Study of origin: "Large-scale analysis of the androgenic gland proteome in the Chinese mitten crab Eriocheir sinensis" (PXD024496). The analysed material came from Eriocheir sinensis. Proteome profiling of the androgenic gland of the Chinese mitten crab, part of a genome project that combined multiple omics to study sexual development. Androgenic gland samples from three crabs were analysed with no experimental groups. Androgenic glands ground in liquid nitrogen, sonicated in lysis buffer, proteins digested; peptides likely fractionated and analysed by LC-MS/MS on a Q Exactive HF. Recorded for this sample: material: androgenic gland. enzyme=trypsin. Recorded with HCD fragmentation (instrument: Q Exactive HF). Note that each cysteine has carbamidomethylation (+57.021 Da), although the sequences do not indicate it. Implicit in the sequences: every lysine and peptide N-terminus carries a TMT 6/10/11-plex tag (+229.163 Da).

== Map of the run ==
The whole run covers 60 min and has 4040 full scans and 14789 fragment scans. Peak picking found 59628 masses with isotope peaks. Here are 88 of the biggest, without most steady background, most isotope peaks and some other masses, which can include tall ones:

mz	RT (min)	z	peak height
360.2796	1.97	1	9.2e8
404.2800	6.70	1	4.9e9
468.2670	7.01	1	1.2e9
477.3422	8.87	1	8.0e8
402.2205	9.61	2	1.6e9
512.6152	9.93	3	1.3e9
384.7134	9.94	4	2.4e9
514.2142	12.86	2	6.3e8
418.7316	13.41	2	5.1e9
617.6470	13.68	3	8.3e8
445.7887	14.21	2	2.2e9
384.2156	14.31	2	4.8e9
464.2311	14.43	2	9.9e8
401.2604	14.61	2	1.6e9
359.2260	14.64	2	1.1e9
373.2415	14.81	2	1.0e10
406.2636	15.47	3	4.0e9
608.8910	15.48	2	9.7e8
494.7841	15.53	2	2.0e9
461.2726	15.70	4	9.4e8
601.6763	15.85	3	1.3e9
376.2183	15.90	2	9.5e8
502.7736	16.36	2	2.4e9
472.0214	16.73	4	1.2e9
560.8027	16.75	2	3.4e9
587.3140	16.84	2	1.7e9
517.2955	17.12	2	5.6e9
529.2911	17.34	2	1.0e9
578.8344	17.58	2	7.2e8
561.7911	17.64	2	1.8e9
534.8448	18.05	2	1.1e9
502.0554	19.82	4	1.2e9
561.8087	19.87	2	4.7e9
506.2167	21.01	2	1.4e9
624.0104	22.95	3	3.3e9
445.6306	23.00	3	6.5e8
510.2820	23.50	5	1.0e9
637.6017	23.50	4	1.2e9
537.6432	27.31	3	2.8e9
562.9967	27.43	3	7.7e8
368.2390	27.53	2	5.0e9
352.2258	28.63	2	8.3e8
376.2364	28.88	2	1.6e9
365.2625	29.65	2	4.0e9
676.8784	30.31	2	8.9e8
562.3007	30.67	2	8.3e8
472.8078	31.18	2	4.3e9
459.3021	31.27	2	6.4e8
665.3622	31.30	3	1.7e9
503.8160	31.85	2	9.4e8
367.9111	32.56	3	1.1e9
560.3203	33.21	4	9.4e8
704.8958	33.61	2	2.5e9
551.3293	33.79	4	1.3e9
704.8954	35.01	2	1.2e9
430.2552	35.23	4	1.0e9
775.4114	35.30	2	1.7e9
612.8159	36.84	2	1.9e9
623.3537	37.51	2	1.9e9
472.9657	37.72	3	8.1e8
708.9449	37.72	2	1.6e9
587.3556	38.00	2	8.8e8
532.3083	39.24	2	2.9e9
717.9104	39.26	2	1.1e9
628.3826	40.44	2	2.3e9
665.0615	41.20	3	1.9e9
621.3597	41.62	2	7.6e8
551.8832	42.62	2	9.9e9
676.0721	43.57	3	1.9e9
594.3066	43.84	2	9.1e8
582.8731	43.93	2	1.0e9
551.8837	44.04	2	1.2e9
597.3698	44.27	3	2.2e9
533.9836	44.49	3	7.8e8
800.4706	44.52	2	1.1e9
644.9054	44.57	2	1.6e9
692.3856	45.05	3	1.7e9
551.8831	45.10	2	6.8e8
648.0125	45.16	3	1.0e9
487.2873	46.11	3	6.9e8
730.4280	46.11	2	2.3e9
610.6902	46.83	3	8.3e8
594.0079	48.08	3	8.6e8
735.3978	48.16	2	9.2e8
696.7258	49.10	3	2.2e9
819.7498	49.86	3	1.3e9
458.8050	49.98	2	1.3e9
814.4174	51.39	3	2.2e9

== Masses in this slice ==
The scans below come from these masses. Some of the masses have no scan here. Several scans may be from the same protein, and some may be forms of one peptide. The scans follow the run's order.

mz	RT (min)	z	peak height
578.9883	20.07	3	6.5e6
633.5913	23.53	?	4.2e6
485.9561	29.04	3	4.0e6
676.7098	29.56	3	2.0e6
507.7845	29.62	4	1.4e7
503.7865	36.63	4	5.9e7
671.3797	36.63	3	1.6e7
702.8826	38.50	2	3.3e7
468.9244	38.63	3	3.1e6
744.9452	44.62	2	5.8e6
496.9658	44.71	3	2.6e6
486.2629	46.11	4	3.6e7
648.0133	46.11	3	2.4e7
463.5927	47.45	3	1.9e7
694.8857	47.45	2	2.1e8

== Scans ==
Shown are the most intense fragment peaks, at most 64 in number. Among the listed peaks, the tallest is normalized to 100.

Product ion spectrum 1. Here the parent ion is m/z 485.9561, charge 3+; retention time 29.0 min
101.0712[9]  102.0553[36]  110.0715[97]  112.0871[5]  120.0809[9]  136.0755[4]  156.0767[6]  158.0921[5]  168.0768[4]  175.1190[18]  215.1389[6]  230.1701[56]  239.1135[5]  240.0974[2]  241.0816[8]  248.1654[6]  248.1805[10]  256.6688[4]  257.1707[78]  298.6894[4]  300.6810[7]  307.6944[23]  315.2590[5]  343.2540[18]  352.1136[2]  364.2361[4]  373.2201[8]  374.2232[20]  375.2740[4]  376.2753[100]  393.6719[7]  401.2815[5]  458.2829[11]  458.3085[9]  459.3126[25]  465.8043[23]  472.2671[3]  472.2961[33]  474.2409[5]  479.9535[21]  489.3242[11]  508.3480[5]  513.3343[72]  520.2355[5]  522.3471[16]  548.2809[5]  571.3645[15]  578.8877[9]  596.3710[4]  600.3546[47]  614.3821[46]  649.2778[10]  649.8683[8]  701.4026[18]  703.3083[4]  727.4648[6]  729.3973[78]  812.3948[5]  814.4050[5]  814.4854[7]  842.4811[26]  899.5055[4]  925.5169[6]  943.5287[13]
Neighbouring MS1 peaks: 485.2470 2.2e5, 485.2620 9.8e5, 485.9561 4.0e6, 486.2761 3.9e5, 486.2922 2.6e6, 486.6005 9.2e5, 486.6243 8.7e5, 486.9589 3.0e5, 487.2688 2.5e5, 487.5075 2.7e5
What each peak is: 376.2753 = y1, 513.3343 = y2, 257.1707 = y2(2+), 614.3821 = y3, 307.6944 = y3(2+), 727.4648 = y4, 364.2361 = y4(2+), 343.2540 = b1, 472.2961 = b2, 600.3546 = b3, 729.3973 = b4, 842.4811 = b5, 943.5287 = b6, 596.3710 = y3-H2O, 298.6894 = y3-H2O(2+), 925.5169 = b6-H2O, 315.2590 = a1, 701.4026 = a4, 814.4854 = a5, 479.9535 = p-H2O(3+), 215.1389 = internal LT, 239.1135 = internal TH, 101.0712 = Imm-Q, 102.0553 = Imm-E, 110.0715 = Imm-H, 230.1701 = intact tag
Peptide matches:
  IEQELTHK - high
From: Cullin-1 (Cul1, A0A140D041, Eriocheir sinensis)

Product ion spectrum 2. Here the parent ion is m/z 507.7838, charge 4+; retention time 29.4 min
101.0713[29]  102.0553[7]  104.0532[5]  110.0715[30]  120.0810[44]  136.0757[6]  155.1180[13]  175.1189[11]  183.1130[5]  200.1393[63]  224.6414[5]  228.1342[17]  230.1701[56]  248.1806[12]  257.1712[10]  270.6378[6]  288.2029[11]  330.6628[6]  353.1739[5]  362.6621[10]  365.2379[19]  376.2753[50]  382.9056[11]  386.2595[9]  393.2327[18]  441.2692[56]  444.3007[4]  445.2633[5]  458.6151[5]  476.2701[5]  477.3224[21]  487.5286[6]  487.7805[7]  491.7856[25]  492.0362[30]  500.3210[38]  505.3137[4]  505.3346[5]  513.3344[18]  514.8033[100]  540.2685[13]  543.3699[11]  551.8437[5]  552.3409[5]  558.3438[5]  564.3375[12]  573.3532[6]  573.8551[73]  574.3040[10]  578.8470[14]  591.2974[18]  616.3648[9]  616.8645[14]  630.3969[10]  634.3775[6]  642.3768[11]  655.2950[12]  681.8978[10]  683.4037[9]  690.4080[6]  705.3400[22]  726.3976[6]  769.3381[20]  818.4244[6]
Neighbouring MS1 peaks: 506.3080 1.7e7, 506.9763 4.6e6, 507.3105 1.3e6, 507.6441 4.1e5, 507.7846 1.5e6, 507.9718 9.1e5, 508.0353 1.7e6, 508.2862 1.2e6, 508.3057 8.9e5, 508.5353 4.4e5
What each peak is: 376.2753 = y1, 513.3344 = y2, 257.1712 = y2(2+), 642.3768 = y3, 500.3210 = y4(2+), 573.8551 = y5(2+), 382.9056 = y5(3+), 630.3969 = y6(2+), 458.6151 = y7(3+), 393.2327 = b1, 540.2685 = b2, 655.2950 = b3, 769.3381 = b4, 476.2701 = b2-CH4SO, 591.2974 = b3-CH4SO, 705.3400 = b4-CH4SO, 818.4244 = b5-CH4SO, 365.2379 = a1, 491.7856 = p-CH4SO(4+), 616.3648 = internal FKE-H2O, 634.3775 = internal FKE, 102.0553 = Imm-E, 104.0532 = Imm-M, 110.0715 = Imm-H, 120.0810 = Imm-F, 136.0757 = Imm-Y, 230.1701 = intact tag, 492.0362 = p-CH4SO(4+) isotope
Peptide matches:
  YM(+15.99)DNIFKEHK - high
From: Hemocyanin subunit 1 (A0A8K1X2Y2, Eriocheir sinensis)

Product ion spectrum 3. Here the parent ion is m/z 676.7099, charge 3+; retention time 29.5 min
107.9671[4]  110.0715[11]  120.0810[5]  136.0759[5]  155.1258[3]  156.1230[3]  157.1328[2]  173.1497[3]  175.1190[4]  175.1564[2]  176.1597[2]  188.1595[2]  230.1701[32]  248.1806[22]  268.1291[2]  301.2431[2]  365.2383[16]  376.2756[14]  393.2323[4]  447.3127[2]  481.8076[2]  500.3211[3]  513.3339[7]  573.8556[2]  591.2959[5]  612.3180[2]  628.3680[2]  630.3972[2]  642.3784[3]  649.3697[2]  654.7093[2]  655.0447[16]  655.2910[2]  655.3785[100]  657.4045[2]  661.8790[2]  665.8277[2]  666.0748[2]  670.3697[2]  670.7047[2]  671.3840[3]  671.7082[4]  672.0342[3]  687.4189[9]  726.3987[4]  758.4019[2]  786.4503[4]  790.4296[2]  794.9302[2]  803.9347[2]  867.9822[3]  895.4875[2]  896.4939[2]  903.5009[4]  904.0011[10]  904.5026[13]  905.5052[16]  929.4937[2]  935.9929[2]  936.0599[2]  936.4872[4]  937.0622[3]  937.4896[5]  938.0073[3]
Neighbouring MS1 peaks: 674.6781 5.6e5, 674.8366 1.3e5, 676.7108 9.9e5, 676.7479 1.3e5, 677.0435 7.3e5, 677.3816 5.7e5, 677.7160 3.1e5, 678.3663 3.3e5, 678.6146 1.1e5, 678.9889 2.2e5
Same neutral mass as scan 2, at another charge and at about the same time. Recurring here: scan 2's b1, b3, y1, y2, y3, y4(2+), y5(2+) and y6(2+).
What each peak is: 376.2756 = y1, 513.3339 = y2, 642.3784 = y3, 500.3211 = y4(2+), 573.8556 = y5(2+), 630.3972 = y6(2+), 687.4189 = y7(2+), 393.2323 = b1, 655.2910 = b3, 758.4019 = b8(2+), 591.2959 = b3-CH4SO, 365.2383 = a1, 655.3785 = p-CH4SO(3+), 670.7047 = p-H2O(3+), 110.0715 = Imm-H, 120.0810 = Imm-F, 136.0759 = Imm-Y, 230.1701 = intact tag
Peptide matches:
  YM(+15.99)DNIFKEHK - high
From: Hemocyanin subunit 1 (A0A8K1X2Y2, Eriocheir sinensis)

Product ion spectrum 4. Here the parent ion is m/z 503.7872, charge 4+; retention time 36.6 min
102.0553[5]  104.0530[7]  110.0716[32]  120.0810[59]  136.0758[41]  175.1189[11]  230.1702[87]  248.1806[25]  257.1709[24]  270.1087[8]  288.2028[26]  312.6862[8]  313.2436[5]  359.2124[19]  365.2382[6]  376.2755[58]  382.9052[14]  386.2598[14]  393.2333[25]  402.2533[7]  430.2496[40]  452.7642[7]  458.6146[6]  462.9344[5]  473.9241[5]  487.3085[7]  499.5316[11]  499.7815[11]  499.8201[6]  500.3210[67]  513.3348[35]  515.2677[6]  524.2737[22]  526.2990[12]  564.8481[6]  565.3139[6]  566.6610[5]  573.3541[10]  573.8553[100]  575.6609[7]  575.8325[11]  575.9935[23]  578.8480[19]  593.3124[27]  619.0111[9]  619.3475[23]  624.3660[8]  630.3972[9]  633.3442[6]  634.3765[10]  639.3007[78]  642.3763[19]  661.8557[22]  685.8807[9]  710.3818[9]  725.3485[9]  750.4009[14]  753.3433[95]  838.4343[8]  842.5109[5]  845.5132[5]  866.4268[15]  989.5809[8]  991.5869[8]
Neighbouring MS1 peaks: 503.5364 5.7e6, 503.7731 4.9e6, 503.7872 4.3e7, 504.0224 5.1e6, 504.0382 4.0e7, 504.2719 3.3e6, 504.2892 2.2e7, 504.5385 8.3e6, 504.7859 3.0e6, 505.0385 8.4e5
Against scan 2, this peptide measures about 15.99 Da lighter. Shared peaks include that scan's y2, y2(2+), y3, y4(2+), y5(2+), y5(3+), y6(2+) and y7(3+). Shifted by that mass: that scan's b2 to 524.2737, b3 to 639.3007, b4 to 753.3433.
What each peak is: 376.2755 = y1, 513.3348 = y2, 257.1709 = y2(2+), 642.3763 = y3, 500.3210 = y4(2+), 573.8553 = y5(2+), 382.9052 = y5(3+), 630.3972 = y6(2+), 458.6146 = y7(3+), 393.2333 = b1, 524.2737 = b2, 639.3007 = b3, 753.3433 = b4, 866.4268 = b5, 685.8807 = b7(2+), 750.4009 = b8(2+), 624.3660 = y3-H2O, 312.6862 = y3-H2O(2+), 564.8481 = y5-H2O(2+), 365.2382 = a1, 725.3485 = a4, 838.4343 = a5, 499.5316 = p-NH3(4+), 487.3085 = internal KE, 634.3765 = internal FKE, 102.0553 = Imm-E, 104.0530 = Imm-M, 110.0716 = Imm-H, 120.0810 = Imm-F, 136.0758 = Imm-Y, 230.1702 = intact tag, 499.7815 = p-NH3(4+) isotope
Peptide matches:
  YMDNIFKEHK - high
From: Hemocyanin subunit 1 (A0A8K1X2Y2, Eriocheir sinensis)

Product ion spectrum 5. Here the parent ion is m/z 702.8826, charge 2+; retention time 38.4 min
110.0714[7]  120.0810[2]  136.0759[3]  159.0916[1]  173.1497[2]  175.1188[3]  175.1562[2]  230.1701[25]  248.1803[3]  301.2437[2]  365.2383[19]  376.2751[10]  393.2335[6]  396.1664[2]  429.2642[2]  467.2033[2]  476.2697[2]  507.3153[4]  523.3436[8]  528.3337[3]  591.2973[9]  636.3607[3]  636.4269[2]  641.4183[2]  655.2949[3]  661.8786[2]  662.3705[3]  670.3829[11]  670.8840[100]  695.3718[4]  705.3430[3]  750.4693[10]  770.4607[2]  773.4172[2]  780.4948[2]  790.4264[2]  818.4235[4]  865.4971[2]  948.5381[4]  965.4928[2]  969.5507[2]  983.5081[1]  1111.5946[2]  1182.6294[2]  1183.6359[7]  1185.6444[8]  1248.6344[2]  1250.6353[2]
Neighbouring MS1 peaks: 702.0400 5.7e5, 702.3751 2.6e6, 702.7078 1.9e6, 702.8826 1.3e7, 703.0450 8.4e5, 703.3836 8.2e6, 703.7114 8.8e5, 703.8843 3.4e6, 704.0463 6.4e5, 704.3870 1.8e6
Relative to scan 2, the neutral mass is about 623.36 Da lighter. Shared peaks include that scan's b1, b3 and y1.
What each peak is: 376.2751 = y1, 523.3436 = y2, 636.4269 = y3, 750.4693 = y4, 865.4971 = y5, 393.2335 = b1, 655.2949 = b3, 948.5381 = y6-CH4SO, 476.2697 = b2-CH4SO, 591.2973 = b3-CH4SO, 705.3430 = b4-CH4SO, 818.4235 = b5-CH4SO, 965.4928 = b6-CH4SO, 365.2383 = a1, 670.8840 = p-CH4SO(2+), 120.0810 = Imm-F, 136.0759 = Imm-Y, 230.1701 = intact tag
Peptide matches:
  YM(+15.99)DNIFK - high
From: Hemocyanin subunit 1 (A0A8K1X2Y2, Eriocheir sinensis)

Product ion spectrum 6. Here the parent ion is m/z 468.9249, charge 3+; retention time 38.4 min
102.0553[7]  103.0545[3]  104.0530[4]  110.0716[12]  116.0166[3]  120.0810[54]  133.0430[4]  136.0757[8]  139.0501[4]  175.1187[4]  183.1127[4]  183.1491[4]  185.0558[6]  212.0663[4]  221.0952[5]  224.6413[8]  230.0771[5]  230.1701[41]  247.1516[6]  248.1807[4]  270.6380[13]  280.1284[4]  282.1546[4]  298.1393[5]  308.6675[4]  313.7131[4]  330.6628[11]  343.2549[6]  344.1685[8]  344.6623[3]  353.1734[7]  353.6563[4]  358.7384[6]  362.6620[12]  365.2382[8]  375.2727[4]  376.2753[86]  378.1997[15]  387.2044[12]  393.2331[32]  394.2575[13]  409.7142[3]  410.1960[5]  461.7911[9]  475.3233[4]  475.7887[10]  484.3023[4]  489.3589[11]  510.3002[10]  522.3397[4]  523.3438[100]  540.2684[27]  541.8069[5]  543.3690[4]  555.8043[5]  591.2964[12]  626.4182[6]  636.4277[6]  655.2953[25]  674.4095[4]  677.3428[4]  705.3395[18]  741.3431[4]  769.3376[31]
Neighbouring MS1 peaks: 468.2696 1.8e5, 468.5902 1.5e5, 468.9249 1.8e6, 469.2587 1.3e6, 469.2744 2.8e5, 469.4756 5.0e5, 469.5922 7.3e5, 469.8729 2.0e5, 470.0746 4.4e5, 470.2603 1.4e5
Same neutral mass as scan 5, at another charge and at about the same time. Shared peaks include scan 5's b1, b3, y1, y2 and y3.
What each peak is: 376.2753 = y1, 523.3438 = y2, 636.4277 = y3, 393.2331 = b1, 540.2684 = b2, 655.2953 = b3, 769.3376 = b4, 591.2964 = b3-CH4SO, 705.3395 = b4-CH4SO, 365.2382 = a1, 741.3431 = a4, 230.0771 = internal DN, 104.0530 = Imm-M, 120.0810 = Imm-F, 136.0757 = Imm-Y, 230.1701 = intact tag
Peptide matches:
  YM(+15.99)DNIFK - high
From: Hemocyanin subunit 1 (A0A8K1X2Y2, Eriocheir sinensis)

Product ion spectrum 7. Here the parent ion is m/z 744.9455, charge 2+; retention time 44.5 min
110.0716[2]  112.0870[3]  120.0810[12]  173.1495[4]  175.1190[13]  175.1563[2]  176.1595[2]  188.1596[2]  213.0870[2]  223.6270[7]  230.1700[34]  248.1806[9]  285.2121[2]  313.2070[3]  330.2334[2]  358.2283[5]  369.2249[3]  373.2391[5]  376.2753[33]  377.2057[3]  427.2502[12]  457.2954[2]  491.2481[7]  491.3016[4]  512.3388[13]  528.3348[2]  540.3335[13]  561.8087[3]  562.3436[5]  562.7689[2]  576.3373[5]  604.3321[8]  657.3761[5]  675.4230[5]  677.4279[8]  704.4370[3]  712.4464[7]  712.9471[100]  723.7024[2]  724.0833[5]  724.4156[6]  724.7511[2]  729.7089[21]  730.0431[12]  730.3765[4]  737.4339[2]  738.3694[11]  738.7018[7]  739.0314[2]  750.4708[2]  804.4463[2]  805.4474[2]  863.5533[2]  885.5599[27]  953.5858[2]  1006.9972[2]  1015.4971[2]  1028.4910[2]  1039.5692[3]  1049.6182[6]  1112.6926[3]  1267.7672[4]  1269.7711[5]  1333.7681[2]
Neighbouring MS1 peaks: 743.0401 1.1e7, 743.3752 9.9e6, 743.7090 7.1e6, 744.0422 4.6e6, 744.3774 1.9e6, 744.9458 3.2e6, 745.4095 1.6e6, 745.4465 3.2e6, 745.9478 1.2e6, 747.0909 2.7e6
What each peak is: 376.2753 = y1, 491.3016 = y2, 562.3436 = y3, 675.4230 = y4, 885.5599 = y6, 1112.6926 = y8, 377.2057 = b1, 491.2481 = b2, 604.3321 = b3, 427.2502 = b2-CH4SO, 540.3335 = b3-CH4SO, 750.4708 = b5-CH4SO, 863.5533 = b6-CH4SO, 1049.6182 = b8-CH4SO, 576.3373 = a3, 712.9471 = p-CH4SO(2+), 230.1700 = intact tag
Peptide matches:
  M(+15.99)NIPLLADK - high
From: thioredoxin-dependent peroxiredoxin (Prx, A0A7G3S0M2, Eriocheir sinensis)

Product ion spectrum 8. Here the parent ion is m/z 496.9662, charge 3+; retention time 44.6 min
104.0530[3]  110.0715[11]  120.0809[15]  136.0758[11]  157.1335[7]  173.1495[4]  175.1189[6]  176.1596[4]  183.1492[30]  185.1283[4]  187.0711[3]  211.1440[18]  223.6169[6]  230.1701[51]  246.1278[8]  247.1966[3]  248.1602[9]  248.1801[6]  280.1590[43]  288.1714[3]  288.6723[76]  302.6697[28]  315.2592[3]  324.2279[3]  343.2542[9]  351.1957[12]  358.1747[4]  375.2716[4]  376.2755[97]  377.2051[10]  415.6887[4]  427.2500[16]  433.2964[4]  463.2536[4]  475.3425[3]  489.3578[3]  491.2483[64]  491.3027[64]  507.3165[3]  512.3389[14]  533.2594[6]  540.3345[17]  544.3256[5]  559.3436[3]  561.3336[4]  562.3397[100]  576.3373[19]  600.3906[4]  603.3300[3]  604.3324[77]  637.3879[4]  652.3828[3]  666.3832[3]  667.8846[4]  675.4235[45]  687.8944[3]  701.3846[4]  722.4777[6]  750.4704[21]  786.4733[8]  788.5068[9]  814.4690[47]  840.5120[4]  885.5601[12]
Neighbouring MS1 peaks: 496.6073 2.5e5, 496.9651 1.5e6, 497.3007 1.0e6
The same neutral mass as scan 7, at another charge and at about the same time. Shared peaks include that scan's b1, b2, b3, y1, y2, y3, y4 and y6.
What each peak is: 376.2755 = y1, 491.3027 = y2, 562.3397 = y3, 675.4235 = y4, 788.5068 = y5, 885.5601 = y6, 377.2051 = b1, 491.2483 = b2, 604.3324 = b3, 701.3846 = b4, 814.4690 = b5, 544.3256 = y3-H2O, 427.2500 = b2-CH4SO, 540.3345 = b3-CH4SO, 637.3879 = b4-CH4SO, 750.4704 = b5-CH4SO, 463.2536 = a2, 576.3373 = a3, 786.4733 = a5, 157.1335 = internal LA-CO, 183.1492 = internal IP-CO, 185.1283 = internal LA, 187.0711 = internal AD, 211.1440 = internal IP, 324.2279 = internal IPL, 104.0530 = Imm-M, 230.1701 = intact tag
Peptide matches:
  M(+15.99)NIPLLADK - high
From: thioredoxin-dependent peroxiredoxin (Prx, A0A7G3S0M2, Eriocheir sinensis)

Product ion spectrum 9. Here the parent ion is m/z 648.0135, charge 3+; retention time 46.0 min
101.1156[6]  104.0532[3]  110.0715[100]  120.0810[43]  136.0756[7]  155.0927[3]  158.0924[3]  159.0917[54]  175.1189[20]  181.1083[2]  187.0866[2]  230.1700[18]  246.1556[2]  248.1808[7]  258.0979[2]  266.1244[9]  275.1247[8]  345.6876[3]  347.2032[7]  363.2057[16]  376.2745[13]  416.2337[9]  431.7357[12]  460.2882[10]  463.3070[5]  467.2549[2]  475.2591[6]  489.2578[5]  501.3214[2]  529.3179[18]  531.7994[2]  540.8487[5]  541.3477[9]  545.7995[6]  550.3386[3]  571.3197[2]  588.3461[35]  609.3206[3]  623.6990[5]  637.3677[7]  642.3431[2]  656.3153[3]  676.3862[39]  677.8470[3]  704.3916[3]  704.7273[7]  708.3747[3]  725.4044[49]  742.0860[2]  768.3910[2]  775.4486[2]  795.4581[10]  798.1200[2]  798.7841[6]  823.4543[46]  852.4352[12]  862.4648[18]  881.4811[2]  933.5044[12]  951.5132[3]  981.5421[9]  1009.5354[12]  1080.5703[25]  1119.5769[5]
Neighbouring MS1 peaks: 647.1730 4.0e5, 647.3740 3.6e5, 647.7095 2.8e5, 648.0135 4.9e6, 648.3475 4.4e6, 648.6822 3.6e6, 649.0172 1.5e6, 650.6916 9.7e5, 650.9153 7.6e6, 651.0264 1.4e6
What each peak is: 175.1189 = y1, 246.1556 = y2, 347.2032 = y3, 460.2882 = y4, 588.3461 = y5, 725.4044 = y6, 363.2057 = y6(2+), 862.4648 = y7, 431.7357 = y7(2+), 933.5044 = y8, 467.2549 = y8(2+), 1119.5769 = y9, 416.2337 = b2, 529.3179 = b3, 676.3862 = b4, 823.4543 = b5, 1009.5354 = b6, 1080.5703 = b7, 609.3206 = b8(2+), 677.8470 = b9(2+), 158.0924 = y1-NH3, 571.3197 = y5-NH3, 708.3747 = y6-NH3, 501.3214 = a3, 795.4581 = a5, 981.5421 = a6, 642.3431 = p-NH3(3+), 266.1244 = internal HQ, 275.1247 = internal HH, 110.0715 = Imm-H, 120.0810 = Imm-F, 159.0917 = Imm-W, 230.1700 = intact tag
Peptide matches:
  GELFFWAHHQLTAR - high
From: Hemocyanin subunit 1 (A0A8K1X2Y2, Eriocheir sinensis)

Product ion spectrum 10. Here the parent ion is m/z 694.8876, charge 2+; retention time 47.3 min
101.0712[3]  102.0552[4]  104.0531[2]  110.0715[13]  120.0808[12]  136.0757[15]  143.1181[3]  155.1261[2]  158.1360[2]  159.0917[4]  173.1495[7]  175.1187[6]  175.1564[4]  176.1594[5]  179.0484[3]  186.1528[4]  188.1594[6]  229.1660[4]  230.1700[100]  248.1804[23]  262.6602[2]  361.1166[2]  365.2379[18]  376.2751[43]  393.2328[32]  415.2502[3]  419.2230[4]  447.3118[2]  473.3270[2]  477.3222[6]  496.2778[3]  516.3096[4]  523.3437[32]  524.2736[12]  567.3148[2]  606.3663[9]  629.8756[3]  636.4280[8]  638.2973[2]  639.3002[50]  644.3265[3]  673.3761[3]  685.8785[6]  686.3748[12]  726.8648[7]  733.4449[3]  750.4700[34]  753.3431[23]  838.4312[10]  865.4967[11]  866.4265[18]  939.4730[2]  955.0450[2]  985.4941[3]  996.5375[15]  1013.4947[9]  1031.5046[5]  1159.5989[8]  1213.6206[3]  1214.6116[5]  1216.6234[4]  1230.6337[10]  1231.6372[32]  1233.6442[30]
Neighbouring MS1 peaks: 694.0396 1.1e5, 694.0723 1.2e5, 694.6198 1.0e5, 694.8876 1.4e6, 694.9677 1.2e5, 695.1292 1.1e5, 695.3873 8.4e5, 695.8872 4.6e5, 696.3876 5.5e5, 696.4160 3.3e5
Against scan 5, the neutral mass is about 15.99 Da lighter. Shared peaks include scan 5's b1, y1, y2, y3, y4 and y5. Shifted by that mass: that scan's b3 to 639.3002.
What each peak is: 376.2751 = y1, 523.3437 = y2, 636.4280 = y3, 750.4700 = y4, 865.4967 = y5, 996.5375 = y6, 393.2328 = b1, 524.2736 = b2, 639.3002 = b3, 753.3431 = b4, 866.4265 = b5, 1013.4947 = b6, 733.4449 = y4-NH3, 365.2379 = a1, 496.2778 = a2, 838.4312 = a5, 985.4941 = a6, 685.8785 = p-H2O(2+), 686.3748 = p-NH3(2+), 361.1166 = internal MDN, 104.0531 = Imm-M, 120.0808 = Imm-F, 136.0757 = Imm-Y, 230.1700 = intact tag
Peptide matches:
  YMDNIFK - high
From: Hemocyanin subunit 1 (A0A8K1X2Y2, Eriocheir sinensis)

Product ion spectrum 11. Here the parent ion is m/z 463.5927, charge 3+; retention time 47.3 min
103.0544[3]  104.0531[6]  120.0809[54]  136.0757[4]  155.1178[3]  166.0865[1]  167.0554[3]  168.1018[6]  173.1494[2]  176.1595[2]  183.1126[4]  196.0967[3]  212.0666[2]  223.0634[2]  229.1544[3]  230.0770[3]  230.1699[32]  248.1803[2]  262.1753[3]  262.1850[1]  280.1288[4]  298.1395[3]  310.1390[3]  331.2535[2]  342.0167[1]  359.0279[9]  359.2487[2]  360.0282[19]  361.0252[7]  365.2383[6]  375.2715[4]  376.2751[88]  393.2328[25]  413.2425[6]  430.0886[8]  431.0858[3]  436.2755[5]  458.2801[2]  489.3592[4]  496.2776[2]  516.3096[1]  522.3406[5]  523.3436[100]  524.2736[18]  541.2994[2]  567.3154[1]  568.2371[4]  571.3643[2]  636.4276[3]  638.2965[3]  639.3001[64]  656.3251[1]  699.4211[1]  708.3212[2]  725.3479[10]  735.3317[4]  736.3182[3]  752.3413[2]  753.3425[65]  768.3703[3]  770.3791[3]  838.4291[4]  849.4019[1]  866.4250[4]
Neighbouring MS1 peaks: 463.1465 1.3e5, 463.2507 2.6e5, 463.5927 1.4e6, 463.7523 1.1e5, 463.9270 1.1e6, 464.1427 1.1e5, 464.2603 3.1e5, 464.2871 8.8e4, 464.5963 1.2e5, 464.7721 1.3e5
Same neutral mass as scan 10, at another charge and at about the same time. The peaks in common include that scan's b1, b2, b3, b4, b5, y1, y2 and y3.
What each peak is: 376.2751 = y1, 523.3436 = y2, 262.1753 = y2(2+), 636.4276 = y3, 393.2328 = b1, 524.2736 = b2, 639.3001 = b3, 753.3425 = b4, 866.4250 = b5, 359.2487 = y1-NH3, 735.3317 = b4-H2O, 736.3182 = b4-NH3, 849.4019 = b5-NH3, 365.2383 = a1, 496.2776 = a2, 725.3479 = a4, 838.4291 = a5, 230.0770 = internal DN, 104.0531 = Imm-M, 120.0809 = Imm-F, 136.0757 = Imm-Y, 230.1699 = intact tag
Peptide matches:
  YMDNIFK - high
From: Hemocyanin subunit 1 (A0A8K1X2Y2, Eriocheir sinensis)

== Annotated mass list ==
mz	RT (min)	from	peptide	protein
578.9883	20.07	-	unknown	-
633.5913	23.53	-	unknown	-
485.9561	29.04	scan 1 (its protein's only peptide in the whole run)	IEQELTHK	Cul1 (rests on one peptide)
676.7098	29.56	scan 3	YM(+15.99)DNIFKEHK	Hemocyanin subunit 1 (A0A8K1X2Y2)
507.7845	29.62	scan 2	YM(+15.99)DNIFKEHK	Hemocyanin subunit 1 (A0A8K1X2Y2)
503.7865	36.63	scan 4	YMDNIFKEHK	Hemocyanin subunit 1 (A0A8K1X2Y2)
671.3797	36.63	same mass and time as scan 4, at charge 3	YMDNIFKEHK	Hemocyanin subunit 1 (A0A8K1X2Y2)
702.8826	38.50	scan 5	YM(+15.99)DNIFK	Hemocyanin subunit 1 (A0A8K1X2Y2)
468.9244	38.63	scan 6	YM(+15.99)DNIFK	Hemocyanin subunit 1 (A0A8K1X2Y2)
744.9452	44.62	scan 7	M(+15.99)NIPLLADK	Prx
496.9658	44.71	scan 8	M(+15.99)NIPLLADK	Prx
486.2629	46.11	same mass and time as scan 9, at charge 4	GELFFWAHHQLTAR	Hemocyanin subunit 1 (A0A8K1X2Y2)
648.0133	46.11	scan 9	GELFFWAHHQLTAR	Hemocyanin subunit 1 (A0A8K1X2Y2)
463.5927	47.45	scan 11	YMDNIFK	Hemocyanin subunit 1 (A0A8K1X2Y2)
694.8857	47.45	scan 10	YMDNIFK	Hemocyanin subunit 1 (A0A8K1X2Y2)

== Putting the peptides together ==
- Scans 2, 3, 4, 5, 6, 9, 10 and 11: 3 peptides of Hemocyanin subunit 1 (A0A8K1X2Y2, Eriocheir sinensis). These scans cover residues 215-228 and 384-393 of its 649 residues.